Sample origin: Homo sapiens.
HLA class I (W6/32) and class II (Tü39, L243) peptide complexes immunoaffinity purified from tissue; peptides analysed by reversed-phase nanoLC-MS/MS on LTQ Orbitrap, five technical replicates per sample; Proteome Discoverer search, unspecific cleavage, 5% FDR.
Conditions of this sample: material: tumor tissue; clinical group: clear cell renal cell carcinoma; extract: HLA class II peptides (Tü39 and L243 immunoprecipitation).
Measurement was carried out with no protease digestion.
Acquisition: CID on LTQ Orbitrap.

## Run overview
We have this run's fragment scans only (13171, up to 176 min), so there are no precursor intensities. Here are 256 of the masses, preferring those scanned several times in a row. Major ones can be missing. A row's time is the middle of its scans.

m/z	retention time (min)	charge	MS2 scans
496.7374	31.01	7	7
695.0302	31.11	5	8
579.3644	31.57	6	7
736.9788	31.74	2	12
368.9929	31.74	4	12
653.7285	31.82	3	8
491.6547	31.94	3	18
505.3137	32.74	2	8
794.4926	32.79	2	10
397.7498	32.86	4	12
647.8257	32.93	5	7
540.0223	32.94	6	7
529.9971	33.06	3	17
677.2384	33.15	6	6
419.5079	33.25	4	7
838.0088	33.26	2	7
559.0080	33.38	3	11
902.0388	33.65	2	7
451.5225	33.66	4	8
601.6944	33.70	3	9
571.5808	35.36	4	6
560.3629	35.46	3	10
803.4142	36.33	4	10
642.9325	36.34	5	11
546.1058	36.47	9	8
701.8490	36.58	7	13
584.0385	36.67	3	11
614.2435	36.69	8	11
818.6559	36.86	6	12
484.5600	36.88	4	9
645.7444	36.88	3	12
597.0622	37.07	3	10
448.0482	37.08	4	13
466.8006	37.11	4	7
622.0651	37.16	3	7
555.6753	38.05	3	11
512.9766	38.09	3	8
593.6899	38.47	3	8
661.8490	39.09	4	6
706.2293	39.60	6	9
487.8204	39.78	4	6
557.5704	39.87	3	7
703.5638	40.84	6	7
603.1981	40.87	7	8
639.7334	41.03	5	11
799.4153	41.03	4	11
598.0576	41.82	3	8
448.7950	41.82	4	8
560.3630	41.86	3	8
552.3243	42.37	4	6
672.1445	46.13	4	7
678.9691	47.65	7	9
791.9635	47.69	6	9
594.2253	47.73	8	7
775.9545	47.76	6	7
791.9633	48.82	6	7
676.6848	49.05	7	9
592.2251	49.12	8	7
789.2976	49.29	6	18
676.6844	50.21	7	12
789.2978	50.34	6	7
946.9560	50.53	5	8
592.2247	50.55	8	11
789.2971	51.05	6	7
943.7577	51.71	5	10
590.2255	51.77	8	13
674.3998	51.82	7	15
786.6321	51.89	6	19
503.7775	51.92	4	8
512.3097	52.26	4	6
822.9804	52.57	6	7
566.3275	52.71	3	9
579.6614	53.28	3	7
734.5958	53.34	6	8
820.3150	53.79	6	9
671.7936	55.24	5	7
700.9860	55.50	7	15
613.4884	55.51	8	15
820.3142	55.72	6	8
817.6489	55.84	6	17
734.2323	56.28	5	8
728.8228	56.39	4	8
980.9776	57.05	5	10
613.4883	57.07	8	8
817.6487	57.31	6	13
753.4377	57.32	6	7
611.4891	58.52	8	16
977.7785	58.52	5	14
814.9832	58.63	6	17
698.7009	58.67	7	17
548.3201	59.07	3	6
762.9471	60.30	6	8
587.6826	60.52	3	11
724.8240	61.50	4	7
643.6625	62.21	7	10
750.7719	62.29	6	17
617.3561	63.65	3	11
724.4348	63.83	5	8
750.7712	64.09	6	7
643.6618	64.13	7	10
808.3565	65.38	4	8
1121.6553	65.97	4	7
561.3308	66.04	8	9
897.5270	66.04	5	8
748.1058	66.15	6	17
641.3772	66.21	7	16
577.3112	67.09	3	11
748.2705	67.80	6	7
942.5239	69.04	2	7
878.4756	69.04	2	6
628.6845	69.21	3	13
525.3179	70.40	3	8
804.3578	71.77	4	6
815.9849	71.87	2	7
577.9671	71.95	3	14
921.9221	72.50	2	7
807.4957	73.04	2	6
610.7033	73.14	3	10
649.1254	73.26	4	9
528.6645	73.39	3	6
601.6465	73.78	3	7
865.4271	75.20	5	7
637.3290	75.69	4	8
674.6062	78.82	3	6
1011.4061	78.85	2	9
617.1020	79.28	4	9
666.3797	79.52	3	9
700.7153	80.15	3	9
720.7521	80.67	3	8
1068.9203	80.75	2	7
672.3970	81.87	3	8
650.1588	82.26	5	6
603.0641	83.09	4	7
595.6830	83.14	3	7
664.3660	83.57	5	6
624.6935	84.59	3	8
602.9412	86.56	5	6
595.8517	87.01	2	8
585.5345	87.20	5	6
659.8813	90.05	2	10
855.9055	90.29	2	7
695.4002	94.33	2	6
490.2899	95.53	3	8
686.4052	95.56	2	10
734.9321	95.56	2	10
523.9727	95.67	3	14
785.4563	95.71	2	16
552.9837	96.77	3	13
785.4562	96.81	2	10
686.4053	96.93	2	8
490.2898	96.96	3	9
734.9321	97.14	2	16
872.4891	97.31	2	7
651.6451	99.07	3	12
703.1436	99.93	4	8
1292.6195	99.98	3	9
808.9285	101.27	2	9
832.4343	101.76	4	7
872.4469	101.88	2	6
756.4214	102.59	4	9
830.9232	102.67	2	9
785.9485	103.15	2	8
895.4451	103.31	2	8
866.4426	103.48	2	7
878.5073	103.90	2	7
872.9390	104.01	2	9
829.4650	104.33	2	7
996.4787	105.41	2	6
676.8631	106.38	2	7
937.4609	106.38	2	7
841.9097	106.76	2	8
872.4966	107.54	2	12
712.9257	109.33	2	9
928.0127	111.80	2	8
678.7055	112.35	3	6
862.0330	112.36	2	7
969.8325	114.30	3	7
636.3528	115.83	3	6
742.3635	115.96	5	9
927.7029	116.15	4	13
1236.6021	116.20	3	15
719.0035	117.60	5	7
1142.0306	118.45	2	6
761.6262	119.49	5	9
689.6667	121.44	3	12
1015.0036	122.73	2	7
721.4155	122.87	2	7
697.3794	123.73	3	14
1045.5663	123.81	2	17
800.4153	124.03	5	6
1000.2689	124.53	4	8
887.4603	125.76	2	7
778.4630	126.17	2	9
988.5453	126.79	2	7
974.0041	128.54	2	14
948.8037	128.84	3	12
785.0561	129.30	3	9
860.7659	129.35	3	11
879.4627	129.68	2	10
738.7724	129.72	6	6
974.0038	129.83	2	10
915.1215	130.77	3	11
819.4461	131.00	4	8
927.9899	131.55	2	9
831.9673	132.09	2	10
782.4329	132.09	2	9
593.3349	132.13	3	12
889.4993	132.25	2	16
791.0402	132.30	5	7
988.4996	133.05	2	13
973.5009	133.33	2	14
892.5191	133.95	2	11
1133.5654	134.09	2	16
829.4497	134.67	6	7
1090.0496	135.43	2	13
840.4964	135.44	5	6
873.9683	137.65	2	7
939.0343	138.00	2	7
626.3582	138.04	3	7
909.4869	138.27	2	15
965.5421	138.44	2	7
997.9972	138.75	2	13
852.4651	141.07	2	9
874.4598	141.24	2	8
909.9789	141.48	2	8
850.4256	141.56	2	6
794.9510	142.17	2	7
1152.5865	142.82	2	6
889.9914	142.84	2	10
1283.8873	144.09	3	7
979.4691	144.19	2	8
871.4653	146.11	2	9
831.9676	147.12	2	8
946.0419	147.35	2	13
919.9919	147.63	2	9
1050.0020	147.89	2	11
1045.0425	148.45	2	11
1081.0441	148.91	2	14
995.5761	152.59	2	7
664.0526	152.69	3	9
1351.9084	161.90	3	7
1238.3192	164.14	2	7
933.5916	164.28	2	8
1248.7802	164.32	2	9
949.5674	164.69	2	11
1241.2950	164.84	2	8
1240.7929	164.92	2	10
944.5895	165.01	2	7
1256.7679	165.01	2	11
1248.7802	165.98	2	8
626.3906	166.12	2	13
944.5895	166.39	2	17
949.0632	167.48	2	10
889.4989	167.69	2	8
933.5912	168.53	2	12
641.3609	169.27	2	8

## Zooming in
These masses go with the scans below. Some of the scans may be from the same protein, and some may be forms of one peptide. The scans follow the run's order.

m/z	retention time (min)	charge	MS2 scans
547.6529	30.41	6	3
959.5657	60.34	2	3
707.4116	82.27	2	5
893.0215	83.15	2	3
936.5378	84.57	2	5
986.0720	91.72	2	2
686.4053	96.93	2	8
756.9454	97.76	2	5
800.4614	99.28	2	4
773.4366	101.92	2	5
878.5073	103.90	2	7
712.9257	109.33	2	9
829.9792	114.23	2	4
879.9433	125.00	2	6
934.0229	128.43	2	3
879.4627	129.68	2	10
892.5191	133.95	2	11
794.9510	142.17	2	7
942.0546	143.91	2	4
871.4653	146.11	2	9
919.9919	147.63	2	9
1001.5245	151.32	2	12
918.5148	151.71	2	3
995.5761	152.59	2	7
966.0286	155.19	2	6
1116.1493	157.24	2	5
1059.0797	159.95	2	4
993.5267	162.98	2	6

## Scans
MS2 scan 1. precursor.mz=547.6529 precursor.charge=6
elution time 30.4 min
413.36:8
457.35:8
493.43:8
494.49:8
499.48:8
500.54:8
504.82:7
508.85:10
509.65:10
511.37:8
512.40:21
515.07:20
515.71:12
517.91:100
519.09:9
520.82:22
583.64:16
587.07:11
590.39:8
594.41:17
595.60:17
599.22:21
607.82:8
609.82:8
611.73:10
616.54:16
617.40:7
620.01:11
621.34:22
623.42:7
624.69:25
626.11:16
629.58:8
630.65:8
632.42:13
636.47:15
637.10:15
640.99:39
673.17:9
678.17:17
Matched peaks: none made
Hits: none found

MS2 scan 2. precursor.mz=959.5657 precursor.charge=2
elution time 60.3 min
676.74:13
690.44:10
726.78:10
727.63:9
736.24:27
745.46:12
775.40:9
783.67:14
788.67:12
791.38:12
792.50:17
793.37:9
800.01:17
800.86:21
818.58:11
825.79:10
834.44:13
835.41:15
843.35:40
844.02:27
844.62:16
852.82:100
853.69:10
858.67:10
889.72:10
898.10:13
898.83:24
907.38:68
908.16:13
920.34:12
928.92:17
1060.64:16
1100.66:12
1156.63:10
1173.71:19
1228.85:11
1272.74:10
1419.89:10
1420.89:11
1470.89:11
Matched peaks: 745.46: b7, 792.50: b14 2+, 844.02: y15-NH3 2+, 1060.64: y9, 1100.66: b10, 1156.63: y10-NH3, 1173.71: y10, 1272.74: y11, 1419.89: y12, 1420.89: y12 M+1, 1470.89: b13
Hits: {"VDKGVFVLNKKNKLTQS": 0.90}
Source protein: Complement C3 (C3, P01024)

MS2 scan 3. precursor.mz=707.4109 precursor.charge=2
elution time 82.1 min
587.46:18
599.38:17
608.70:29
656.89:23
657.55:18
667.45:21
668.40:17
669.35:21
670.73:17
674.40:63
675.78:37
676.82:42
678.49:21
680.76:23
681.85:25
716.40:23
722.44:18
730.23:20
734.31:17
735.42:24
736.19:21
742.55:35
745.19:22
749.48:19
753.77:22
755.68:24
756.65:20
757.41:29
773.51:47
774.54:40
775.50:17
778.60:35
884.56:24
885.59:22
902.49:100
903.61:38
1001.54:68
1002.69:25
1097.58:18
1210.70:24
Matched peaks: 656.89: y12 2+, 674.40: y6, 902.49: y8, 1001.54: y9, 1097.58: b10, 1210.70: b11
Hits: {"TPTLVEVSRNLGK": 0.98}
Source protein: Albumin (ALB, P02768)

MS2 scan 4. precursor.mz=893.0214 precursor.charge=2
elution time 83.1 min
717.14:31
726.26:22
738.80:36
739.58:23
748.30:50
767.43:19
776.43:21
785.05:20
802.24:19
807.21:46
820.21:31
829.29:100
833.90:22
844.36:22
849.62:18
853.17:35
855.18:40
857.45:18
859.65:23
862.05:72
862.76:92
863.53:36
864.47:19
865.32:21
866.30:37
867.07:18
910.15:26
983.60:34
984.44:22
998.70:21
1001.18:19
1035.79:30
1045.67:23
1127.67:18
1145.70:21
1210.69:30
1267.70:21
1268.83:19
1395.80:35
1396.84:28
Matched peaks: 767.43: b15-H2O 2+, 776.43: b15 2+, 1127.67: y11-NH3, 1210.69: b11, 1267.70: b12, 1395.80: b13
Hits: {"TPTLVEVSRNLGKVGSK": 0.90}
Source protein: Albumin (ALB, P02768)

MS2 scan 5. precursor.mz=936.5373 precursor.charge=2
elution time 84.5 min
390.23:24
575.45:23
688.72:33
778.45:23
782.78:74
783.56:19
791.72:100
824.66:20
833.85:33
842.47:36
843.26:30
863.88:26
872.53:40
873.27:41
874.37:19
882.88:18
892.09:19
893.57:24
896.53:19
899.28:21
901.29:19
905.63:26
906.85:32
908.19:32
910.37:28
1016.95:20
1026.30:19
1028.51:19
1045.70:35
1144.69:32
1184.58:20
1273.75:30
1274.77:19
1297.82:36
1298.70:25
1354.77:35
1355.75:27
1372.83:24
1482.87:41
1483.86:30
Matched peaks: 390.23: y4, 842.47: y16 2+, 1144.69: y11, 1273.75: y12, 1274.77: y12 M+1, 1354.77: b13, 1355.75: y13-NH3, 1372.83: y13, 1482.87: b14, 1483.86: b14 M+1
Hits: {"STPTLVEVSRNLGKVGSK": 0.90}
Source protein: Albumin (ALB, P02768)

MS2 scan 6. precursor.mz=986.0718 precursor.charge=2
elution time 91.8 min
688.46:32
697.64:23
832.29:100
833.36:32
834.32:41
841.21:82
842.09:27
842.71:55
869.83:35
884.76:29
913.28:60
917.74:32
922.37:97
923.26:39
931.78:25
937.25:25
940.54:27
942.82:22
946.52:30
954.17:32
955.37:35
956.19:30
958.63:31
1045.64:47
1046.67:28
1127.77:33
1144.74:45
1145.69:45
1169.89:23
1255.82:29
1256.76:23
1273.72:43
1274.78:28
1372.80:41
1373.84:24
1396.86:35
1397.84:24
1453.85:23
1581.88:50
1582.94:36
Matched peaks: 688.46: y7, 940.54: y9-H2O, 958.63: y9, 1045.64: y10, 1144.74: y11, 1256.76: y12-NH3, 1273.72: y12, 1372.80: y13, 1453.85: b14, 1581.88: b15
Hits: {"VSTPTLVEVSRNLGKVGSK": 0.90}
Source protein: Albumin (ALB, P02768)

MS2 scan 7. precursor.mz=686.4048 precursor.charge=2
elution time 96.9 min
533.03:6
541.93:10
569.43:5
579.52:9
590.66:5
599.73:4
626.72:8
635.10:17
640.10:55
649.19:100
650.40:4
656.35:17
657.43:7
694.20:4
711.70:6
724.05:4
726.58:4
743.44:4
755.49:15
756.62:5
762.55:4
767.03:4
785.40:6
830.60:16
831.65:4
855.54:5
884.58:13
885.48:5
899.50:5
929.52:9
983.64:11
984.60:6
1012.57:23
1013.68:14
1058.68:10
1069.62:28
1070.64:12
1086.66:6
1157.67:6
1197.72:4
Matched peaks: 743.44: y7, 899.50: b8, 929.52: y9, 984.60: a9, 1012.57: b9, 1069.62: b10, 1157.67: y11, 1197.72: b11
Hits: {"TLVEVSRNLGKVG": 0.85}
Source protein: Albumin (ALB, P02768)

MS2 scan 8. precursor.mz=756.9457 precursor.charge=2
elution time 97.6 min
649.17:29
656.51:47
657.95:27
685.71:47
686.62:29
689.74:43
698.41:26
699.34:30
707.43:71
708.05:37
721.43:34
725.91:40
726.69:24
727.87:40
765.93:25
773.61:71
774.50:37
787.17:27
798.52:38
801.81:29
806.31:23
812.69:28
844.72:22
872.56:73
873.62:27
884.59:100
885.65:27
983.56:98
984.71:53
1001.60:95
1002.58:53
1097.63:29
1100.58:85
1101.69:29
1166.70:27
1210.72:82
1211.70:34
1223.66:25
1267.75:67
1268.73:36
Matched peaks: 698.41: b13 2+, 872.56: y8, 983.56: b9, 1001.60: y9, 1097.63: b10, 1210.72: b11, 1211.70: b11 M+1, 1267.75: b12, 1268.73: b12 M+1
Hits: {"TPTLVEVSRNLGKV": 0.98}
Source protein: Albumin (ALB, P02768)

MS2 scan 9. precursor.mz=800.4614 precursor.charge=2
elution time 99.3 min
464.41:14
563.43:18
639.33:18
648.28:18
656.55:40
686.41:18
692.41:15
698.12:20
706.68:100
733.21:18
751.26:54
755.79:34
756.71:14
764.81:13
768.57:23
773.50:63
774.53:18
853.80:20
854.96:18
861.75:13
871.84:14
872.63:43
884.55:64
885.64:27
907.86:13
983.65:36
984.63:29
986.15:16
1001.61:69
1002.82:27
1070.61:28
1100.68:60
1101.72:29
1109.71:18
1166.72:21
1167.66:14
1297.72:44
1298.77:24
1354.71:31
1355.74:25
Matched peaks: 686.41: y6, 773.50: y7, 1001.61: y9, 1070.61: b10, 1100.68: y10, 1167.66: b11-NH3, 1297.72: b12, 1354.71: b13
Hits: {"STPTLVEVSRNLGKV": 0.90}
Source protein: Albumin (ALB, P02768)

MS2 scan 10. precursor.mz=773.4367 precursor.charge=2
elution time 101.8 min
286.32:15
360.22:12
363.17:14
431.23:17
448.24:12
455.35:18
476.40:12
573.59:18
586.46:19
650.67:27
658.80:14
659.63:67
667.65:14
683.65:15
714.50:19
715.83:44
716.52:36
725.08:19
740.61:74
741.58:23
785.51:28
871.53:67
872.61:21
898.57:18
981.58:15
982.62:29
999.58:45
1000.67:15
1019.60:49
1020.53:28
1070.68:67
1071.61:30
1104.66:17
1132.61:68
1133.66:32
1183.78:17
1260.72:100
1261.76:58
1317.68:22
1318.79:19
Matched peaks: 363.17: b4, 871.53: y8, 999.58: y9, 1132.61: b11, 1260.72: b12
Hits: {"AGYALAQMGRLKGPL": 0.90}
Source protein: Complement C3 (C3, P01024)

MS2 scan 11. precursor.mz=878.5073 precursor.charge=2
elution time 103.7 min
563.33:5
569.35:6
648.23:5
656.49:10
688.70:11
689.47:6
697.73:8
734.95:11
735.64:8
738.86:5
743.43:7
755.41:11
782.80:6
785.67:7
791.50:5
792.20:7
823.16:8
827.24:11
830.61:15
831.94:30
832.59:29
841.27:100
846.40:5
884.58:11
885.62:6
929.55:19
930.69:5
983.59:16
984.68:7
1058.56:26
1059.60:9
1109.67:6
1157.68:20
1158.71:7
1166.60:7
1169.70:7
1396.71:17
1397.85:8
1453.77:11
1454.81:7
Matched peaks: 734.95: y14 2+, 743.43: y7, 831.94: b16-H2O 2+, 929.55: y9, 1058.56: y10, 1157.68: y11, 1396.71: b13, 1453.77: b14
Hits: {"VSTPTLVEVSRNLGKVG": 0.90}
Source protein: Albumin (ALB, P02768)

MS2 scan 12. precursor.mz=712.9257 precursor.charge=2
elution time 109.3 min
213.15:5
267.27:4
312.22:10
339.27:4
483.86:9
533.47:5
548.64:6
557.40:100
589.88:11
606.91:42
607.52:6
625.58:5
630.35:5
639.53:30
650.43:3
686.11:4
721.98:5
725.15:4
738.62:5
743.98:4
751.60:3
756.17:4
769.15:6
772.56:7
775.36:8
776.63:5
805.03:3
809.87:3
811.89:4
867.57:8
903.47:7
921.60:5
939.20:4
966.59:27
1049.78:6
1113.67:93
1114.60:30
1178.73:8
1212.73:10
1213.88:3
Matched peaks: 213.15: b2, 312.22: b3, 589.88: b11 2+, 650.43: b6, 775.36: y7, 903.47: y8, 921.60: b9, 1178.73: b11, 1212.73: y11
Hits: {"VIVPLKTGLQEVE": 0.80}
Source protein: Complement C3 (C3, P01024), if the peptide is right

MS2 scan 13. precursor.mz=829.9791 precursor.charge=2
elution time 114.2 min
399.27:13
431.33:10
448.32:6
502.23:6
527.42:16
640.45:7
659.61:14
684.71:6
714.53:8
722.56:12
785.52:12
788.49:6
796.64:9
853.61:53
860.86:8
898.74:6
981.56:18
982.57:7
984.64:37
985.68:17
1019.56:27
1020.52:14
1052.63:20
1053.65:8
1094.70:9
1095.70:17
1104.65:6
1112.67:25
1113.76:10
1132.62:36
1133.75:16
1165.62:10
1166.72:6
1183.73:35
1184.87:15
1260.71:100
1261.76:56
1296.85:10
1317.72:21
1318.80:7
Relative to scan 10, the neutral mass is about 113.08 Da heavier. The peaks in common include scan 10's b11 and b12. Moved by the same mass: that scan's y8 to 984.64 (y9 here), y9 to 1112.67 (y10 here).
Matched peaks: 399.27: y4, 640.45: y6, 984.64: y9, 1019.56: b10, 1112.67: y10, 1132.62: b11, 1166.72: y11-NH3, 1183.73: y11, 1260.71: b12, 1296.85: y12, 1317.72: b13
Hits: {"AGYALAQMGRLKGPLL": 0.90}
Source protein: Complement C3 (C3, P01024)

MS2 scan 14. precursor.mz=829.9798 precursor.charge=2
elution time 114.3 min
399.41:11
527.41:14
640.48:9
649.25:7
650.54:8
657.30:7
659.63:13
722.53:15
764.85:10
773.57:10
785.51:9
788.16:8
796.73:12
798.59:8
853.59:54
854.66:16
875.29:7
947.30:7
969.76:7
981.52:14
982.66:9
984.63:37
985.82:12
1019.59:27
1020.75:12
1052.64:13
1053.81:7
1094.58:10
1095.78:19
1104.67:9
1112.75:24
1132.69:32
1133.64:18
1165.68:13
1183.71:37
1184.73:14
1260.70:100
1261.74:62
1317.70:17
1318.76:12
The same precursor as scan 13 and at about the same time. The peaks in common include that scan's b12, b13, y9 and y11.
Matched peaks: 853.59: y8, 984.63: y9, 1183.71: y11, 1260.70: b12, 1317.70: b13
Hits: {"AGYALAQMGRLKGPLL": 0.90}
Source protein: Complement C3 (C3, P01024)

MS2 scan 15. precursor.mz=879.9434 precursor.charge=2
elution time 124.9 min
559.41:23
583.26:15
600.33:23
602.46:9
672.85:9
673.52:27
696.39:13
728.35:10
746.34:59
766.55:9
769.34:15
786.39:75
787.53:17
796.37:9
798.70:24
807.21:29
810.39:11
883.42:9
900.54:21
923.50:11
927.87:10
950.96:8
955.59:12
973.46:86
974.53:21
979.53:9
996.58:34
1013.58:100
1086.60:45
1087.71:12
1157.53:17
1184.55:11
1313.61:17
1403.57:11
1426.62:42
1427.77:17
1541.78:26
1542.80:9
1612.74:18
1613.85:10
Matched peaks: 728.35: y7-H2O, 746.34: y7, 786.39: b7, 883.42: b8-NH3, 973.46: y9, 1013.58: b9, 1313.61: b12, 1541.78: b14, 1542.80: b14 M+1, 1612.74: b15
Hits: {"NLKDMALNIGNEIDAQ": 0.75}
Source protein: Synaptosomal-associated protein 23 (SNAP23, O00161), if the peptide is right

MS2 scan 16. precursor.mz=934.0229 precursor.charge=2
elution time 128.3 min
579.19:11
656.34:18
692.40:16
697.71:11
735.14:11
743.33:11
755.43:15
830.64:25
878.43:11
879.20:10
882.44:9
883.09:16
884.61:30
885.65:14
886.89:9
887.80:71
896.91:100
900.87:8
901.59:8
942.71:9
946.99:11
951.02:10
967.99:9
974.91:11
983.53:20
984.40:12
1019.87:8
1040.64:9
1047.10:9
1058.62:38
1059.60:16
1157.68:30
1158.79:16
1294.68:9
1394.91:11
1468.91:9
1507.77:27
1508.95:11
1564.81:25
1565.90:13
Relative to scan 11, this peptide measures about 111.03 Da heavier. Recurring here: that scan's y11. Shifted by that mass: that scan's b13 to 1507.77 (b14 here), b14 to 1564.81 (b15 here).
Matched peaks: 1058.62: y10, 1157.68: y11, 1507.77: b14, 1564.81: b15
Hits: {"(-17.03)-QVSTPTLVEVSRNLGKVG": 0.60}
Source protein: Albumin (ALB, P02768), if the peptide is right

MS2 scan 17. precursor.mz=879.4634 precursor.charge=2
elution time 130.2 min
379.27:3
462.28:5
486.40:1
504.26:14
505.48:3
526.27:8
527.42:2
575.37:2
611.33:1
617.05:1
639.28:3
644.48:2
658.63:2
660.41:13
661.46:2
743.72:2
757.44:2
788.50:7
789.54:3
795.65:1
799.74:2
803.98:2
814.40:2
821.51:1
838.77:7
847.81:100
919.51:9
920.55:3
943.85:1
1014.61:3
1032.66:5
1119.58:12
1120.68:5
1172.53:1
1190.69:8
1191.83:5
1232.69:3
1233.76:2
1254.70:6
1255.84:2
Matched peaks: 504.26: y5, 919.51: y8, 1014.61: y9-H2O, 1119.58: y10, 1190.69: b11-CH4SO, 1232.69: y11, 1254.70: b11
Hits: {"(-17.03)-QPLGM(+15.99)ISLMKRPPGFS": 0.90}
Source protein: Kininogen-1 (KNG1, P01042)

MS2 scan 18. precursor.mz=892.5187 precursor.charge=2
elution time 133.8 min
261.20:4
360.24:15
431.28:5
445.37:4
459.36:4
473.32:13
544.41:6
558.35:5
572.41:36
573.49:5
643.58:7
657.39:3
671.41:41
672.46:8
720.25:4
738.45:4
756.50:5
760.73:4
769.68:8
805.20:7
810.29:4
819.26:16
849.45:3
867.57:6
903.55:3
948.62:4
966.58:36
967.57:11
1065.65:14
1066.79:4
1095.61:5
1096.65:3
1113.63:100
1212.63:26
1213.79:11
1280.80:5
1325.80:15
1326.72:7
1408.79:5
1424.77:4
Matched peaks: 671.41: b6, 1095.61: y10-H2O, 1113.63: y10, 1280.80: b12, 1325.80: y12
Hits: {"VPYVIVPLKTGLQEVE": 0.60}
Source protein: Complement C3 (C3, P01024), if the peptide is right

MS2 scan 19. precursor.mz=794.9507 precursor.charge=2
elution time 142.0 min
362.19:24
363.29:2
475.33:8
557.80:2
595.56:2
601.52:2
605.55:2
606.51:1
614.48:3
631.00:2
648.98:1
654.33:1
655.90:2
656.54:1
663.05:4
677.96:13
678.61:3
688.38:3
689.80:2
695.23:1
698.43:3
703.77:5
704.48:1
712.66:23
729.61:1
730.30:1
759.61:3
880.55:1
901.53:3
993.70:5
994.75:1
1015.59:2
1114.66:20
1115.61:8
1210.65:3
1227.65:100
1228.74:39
Matched peaks: 362.19: y3, 557.80: b10 2+, 654.33: b12-NH3 2+, 688.38: b6, 901.53: y8, 1210.65: b11-NH3, 1227.65: b11
Hits: {"AYPRISVNNVLPVF": 0.60}
Source protein: Cathepsin D (CTSD, P07339), if the peptide is right

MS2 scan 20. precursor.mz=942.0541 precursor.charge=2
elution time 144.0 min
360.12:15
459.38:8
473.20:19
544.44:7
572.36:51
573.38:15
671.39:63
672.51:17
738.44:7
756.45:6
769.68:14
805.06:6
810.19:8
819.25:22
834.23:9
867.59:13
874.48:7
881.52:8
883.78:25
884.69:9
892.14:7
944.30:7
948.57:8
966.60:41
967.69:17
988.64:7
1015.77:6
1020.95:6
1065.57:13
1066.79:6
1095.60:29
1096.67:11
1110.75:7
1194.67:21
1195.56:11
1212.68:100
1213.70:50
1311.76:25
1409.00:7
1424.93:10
Matched peaks: 572.36: b5, 671.39: b6, 874.48: y8, 881.52: b8, 1194.67: y11-H2O, 1212.68: y11, 1311.76: y12
Hits: {"VPYVIVPLKTGLQEVEV": 0.90}
Source protein: Complement C3 (C3, P01024)

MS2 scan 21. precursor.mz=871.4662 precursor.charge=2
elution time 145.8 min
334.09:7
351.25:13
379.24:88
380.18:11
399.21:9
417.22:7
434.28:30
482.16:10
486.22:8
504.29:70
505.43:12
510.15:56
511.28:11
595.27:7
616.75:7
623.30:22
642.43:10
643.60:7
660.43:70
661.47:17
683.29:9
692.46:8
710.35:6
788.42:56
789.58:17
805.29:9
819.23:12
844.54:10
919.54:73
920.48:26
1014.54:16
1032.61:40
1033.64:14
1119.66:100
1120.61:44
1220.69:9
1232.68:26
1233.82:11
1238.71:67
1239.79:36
Matched peaks: 486.22: y5-H2O, 623.30: b6, 710.35: b7, 788.42: y7, 1014.54: y9-H2O, 1220.69: b11-H2O, 1232.68: y11, 1238.71: b11
Hits: {"(-17.03)-QPLGMISLMKRPPGFS": 0.90}
Source protein: Kininogen-1 (KNG1, P01042)

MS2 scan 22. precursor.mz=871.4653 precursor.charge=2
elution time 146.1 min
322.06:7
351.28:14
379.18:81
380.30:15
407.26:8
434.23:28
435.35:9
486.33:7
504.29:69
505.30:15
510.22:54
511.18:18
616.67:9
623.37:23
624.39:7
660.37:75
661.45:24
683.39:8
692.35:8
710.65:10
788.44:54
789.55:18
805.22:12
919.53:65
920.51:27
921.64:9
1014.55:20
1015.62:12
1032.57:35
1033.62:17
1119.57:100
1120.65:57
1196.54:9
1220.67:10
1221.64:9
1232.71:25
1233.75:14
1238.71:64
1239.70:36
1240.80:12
Relative to scan 17, the neutral mass is about 16.00 Da lighter. Shared peaks include scan 17's y10 and y11. Shifted by that mass: scan 17's b11 to 1238.71.
Matched peaks: 510.22: b5, 660.37: y6, 692.35: b7-H2O, 788.44: y7, 1014.55: y9-H2O, 1032.57: y9, 1119.57: y10, 1220.67: b11-H2O, 1221.64: b11-NH3, 1232.71: y11, 1238.71: b11, 1239.70: b11 M+1
Hits: {"(-17.03)-QPLGMISLMKRPPGFS": 0.90}
Source protein: Kininogen-1 (KNG1, P01042)

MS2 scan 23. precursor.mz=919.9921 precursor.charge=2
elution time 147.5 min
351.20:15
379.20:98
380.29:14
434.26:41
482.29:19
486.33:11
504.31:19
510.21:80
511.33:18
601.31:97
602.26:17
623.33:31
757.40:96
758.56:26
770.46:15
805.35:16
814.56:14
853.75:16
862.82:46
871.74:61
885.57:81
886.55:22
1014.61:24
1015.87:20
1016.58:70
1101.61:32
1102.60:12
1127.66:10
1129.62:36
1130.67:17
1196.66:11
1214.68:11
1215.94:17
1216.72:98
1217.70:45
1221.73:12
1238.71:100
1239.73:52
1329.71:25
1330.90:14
Matched peaks: 379.20: b4, 434.26: y8-H2O 2+, 601.31: y6, 623.33: b6, 757.40: y7, 1016.58: y9, 1129.62: y10, 1238.71: b11, 1239.73: b11 M+1, 1329.71: y12
Hits: {"(-17.03)-QPLGMISLMKRPPGFSP": 0.90}
Source protein: Kininogen-1 (KNG1, P01042)

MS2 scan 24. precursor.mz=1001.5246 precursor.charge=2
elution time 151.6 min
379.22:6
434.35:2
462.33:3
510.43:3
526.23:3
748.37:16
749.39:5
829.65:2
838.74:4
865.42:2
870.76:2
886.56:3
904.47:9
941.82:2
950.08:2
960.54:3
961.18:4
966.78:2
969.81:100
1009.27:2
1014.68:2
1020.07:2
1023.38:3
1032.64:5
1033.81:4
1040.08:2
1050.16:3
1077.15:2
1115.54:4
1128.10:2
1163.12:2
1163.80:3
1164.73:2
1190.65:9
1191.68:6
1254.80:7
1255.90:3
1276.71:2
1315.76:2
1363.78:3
Matched peaks: 526.23: b5, 748.37: y7, 904.47: y8, 1276.71: y11
Hits: {"(-17.03)-QPLGM(+15.99)ISLMKRPPGFSPF": 0.55}
Source protein: Kininogen-1 (KNG1, P01042), if the peptide is right

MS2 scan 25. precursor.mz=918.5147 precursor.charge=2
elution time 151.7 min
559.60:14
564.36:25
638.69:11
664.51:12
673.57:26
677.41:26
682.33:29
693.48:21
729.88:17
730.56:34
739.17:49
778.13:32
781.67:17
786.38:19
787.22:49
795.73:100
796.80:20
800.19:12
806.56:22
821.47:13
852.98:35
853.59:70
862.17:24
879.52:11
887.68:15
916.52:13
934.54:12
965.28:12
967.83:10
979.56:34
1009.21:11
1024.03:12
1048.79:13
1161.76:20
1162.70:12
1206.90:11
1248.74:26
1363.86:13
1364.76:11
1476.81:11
Matched peaks: 677.41: b6, 729.88: b13-H2O 2+, 852.98: b15 2+, 916.52: b8-H2O, 934.54: b8, 1248.74: b11, 1476.81: b13
Hits: {"LPPQQIEKNLSDLIDL": 0.65}
Source protein: F-actin-capping protein subunit beta (CAPZB, P47756), if the peptide is right

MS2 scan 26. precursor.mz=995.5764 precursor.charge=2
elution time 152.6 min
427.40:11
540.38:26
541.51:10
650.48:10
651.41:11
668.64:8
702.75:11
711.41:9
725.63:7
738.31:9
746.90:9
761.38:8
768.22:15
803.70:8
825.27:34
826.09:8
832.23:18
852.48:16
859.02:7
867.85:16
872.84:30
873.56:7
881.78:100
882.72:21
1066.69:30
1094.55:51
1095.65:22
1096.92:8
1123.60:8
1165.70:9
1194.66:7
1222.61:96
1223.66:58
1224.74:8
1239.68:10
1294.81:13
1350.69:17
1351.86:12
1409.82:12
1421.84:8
Matched peaks: 711.41: b13 2+, 852.48: b8, 1094.55: b10, 1222.61: b11, 1294.81: y12, 1350.69: b12
Hits: {"VGPVDEVRELQKAIGAVPL": 0.90}
Source protein: Cathepsin D (CTSD, P07339)

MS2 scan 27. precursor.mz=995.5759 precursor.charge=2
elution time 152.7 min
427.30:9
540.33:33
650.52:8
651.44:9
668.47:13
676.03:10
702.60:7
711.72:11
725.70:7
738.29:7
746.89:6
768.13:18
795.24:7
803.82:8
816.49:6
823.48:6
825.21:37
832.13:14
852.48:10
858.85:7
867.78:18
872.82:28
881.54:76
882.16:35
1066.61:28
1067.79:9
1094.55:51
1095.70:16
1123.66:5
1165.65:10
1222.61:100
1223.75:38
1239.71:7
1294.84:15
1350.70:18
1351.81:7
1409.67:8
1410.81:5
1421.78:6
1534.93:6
Same precursor as scan 26 and at about the same time. The peaks in common include scan 26's b10, b11 and b12.
Matched peaks: 1094.55: b10, 1222.61: b11, 1350.70: b12, 1421.78: b13
Hits: {"VGPVDEVRELQKAIGAVPL": 0.90}
Source protein: Cathepsin D (CTSD, P07339)

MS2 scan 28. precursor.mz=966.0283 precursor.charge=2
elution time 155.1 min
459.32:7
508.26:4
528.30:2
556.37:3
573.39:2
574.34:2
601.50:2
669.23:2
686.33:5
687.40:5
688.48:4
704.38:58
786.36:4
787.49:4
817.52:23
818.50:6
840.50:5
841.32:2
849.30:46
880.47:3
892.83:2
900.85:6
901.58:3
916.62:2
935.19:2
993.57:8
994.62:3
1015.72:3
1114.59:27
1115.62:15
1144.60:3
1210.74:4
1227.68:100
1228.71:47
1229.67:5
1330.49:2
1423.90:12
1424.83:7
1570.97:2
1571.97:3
Matched peaks: 508.26: y4, 686.33: y6-H2O, 704.38: y6, 1114.59: b10, 1144.60: y10, 1227.68: b11
Hits: {"AYPRISVNNVLPVFDNL": 0.90}
Source protein: Cathepsin D (CTSD, P07339)

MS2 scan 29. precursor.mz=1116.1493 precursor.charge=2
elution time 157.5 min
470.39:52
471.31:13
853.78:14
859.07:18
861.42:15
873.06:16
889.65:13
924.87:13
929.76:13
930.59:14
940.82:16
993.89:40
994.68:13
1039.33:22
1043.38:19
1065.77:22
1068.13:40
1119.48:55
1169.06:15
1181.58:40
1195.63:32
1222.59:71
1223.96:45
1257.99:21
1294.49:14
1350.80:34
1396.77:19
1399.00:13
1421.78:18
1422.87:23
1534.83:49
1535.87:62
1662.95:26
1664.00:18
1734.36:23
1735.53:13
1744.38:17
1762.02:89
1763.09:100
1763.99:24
Matched peaks: 1222.59: b11, 1421.78: b13, 1534.83: b14, 1535.87: y14, 1662.95: b16, 1762.02: b17, 1763.99: y16
Hits: {"VGPVDEVRELQKAIGAVPLIQ": 0.90}
Source protein: Cathepsin D (CTSD, P07339)

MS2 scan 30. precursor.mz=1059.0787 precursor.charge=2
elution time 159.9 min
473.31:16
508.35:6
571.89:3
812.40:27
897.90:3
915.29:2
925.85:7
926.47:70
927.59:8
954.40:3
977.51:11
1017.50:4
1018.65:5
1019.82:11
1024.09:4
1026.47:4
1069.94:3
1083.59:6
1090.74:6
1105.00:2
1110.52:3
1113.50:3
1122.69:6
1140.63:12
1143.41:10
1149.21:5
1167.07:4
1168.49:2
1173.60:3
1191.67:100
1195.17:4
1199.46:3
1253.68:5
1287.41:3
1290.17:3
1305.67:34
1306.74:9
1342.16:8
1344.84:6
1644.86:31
Matched peaks: 812.40: y7, 926.47: y8, 1191.67: b11, 1253.68: y11, 1644.86: b15
Hits: {"LPIPESQVITINPELPVEE": 0.60}
Source protein: 6-phosphogluconolactonase (PGLS, O95336), if the peptide is right

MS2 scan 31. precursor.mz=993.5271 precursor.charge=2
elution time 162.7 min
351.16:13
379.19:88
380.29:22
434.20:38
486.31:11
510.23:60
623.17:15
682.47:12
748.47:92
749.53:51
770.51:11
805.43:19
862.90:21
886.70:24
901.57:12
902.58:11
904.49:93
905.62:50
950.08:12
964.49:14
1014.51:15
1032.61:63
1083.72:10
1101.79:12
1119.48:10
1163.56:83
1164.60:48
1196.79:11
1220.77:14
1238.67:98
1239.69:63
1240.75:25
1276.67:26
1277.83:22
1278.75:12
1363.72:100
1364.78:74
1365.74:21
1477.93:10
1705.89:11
Relative to scan 22, the neutral mass is about 244.12 Da heavier. Recurring here: scan 22's b5. Shifted by that mass: scan 22's y6 to 904.49 (y8 here), y9 to 1276.67 (y11 here), y10 to 1363.72 (y12 here).
Matched peaks: 379.19: b4, 510.23: b5, 805.43: b8-H2O, 904.49: y8, 1014.51: y9-H2O, 1163.56: y10, 1238.67: b11, 1276.67: y11, 1363.72: y12, 1705.89: b16-H2O
Hits: {"(-17.03)-QPLGMISLMKRPPGFSPF": 0.90}
Source protein: Kininogen-1 (KNG1, P01042)

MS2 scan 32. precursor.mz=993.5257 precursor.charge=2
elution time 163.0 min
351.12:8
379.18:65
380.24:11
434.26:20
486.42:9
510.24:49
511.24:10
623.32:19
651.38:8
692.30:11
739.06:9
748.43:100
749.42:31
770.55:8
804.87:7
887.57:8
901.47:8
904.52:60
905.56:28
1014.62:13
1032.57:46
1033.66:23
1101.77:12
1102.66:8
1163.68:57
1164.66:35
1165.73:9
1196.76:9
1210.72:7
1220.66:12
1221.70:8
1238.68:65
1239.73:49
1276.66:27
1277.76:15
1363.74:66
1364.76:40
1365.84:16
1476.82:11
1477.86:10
The same precursor as scan 31 and at about the same time. Shared peaks include that scan's b11, y11 and y12.
Matched peaks: 510.24: b5, 511.24: b5 M+1, 623.32: b6, 1032.57: y9, 1220.66: b11-H2O, 1221.70: b11-NH3, 1238.68: b11, 1276.66: y11, 1363.74: y12, 1364.76: y12 M+1, 1476.82: y13
Hits: {"(-17.03)-QPLGMISLMKRPPGFSPF": 0.90}
Source protein: Kininogen-1 (KNG1, P01042)

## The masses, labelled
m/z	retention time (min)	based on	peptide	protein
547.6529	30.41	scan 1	not assigned	-
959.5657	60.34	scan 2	VDKGVFVLNKKNKLTQS	C3
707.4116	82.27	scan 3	TPTLVEVSRNLGK	ALB
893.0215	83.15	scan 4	TPTLVEVSRNLGKVGSK	ALB
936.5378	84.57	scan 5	STPTLVEVSRNLGKVGSK	ALB
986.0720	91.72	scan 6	VSTPTLVEVSRNLGKVGSK	ALB
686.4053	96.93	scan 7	TLVEVSRNLGKVG	ALB
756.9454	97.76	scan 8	TPTLVEVSRNLGKV	ALB
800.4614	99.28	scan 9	STPTLVEVSRNLGKV	ALB
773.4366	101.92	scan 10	AGYALAQMGRLKGPL	C3
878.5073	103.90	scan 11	VSTPTLVEVSRNLGKVG	ALB
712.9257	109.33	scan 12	VIVPLKTGLQEVE (uncertain)	C3, if the peptide is right
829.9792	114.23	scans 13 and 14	AGYALAQMGRLKGPLL	C3
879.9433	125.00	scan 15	NLKDMALNIGNEIDAQ (uncertain)	SNAP23, if the peptide is right
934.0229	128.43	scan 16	(-17.03)-QVSTPTLVEVSRNLGKVG (uncertain)	ALB, if the peptide is right
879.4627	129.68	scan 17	(-17.03)-QPLGM(+15.99)ISLMKRPPGFS	KNG1
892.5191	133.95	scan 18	VPYVIVPLKTGLQEVE (uncertain)	C3, if the peptide is right
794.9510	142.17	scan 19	AYPRISVNNVLPVF (uncertain)	CTSD, if the peptide is right
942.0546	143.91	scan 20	VPYVIVPLKTGLQEVEV	C3
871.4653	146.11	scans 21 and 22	(-17.03)-QPLGMISLMKRPPGFS	KNG1
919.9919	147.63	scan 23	(-17.03)-QPLGMISLMKRPPGFSP	KNG1
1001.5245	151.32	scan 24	(-17.03)-QPLGM(+15.99)ISLMKRPPGFSPF (uncertain)	KNG1, if the peptide is right
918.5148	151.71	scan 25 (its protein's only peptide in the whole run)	LPPQQIEKNLSDLIDL (uncertain)	CAPZB, if the peptide is right (rests on one peptide)
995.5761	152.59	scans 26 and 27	VGPVDEVRELQKAIGAVPL	CTSD
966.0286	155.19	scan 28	AYPRISVNNVLPVFDNL	CTSD
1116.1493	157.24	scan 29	VGPVDEVRELQKAIGAVPLIQ	CTSD
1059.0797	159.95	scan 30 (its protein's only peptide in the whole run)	LPIPESQVITINPELPVEE (uncertain)	PGLS, if the peptide is right (rests on one peptide)
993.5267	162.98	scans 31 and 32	(-17.03)-QPLGMISLMKRPPGFSPF	KNG1

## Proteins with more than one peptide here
- Scans 2, 10, 13, 14 and 20: 4 peptides of Complement C3 (C3, P01024). These scans cover residues 598-614, 896-912 and 1192-1207 of its 1663 residues. Scans 12 and 18 may belong here too.
- Scans 3, 4, 5, 6, 7, 8, 9 and 11: 8 peptides of Albumin (ALB, P02768). These scans cover residues 442-460 of its 609 residues. Scan 16 may belong here too.
- Scans 17, 21, 22, 23, 31 and 32: 3 peptides of Kininogen-1 (KNG1, P01042). These scans cover residues 371-388 of its 644 residues. Scan 24 may belong here too.
- Scans 26, 27, 28 and 29: 3 peptides of Cathepsin D (CTSD, P07339). These scans cover residues 202-218 and 302-322 of its 412 residues. Scan 19 may belong here too.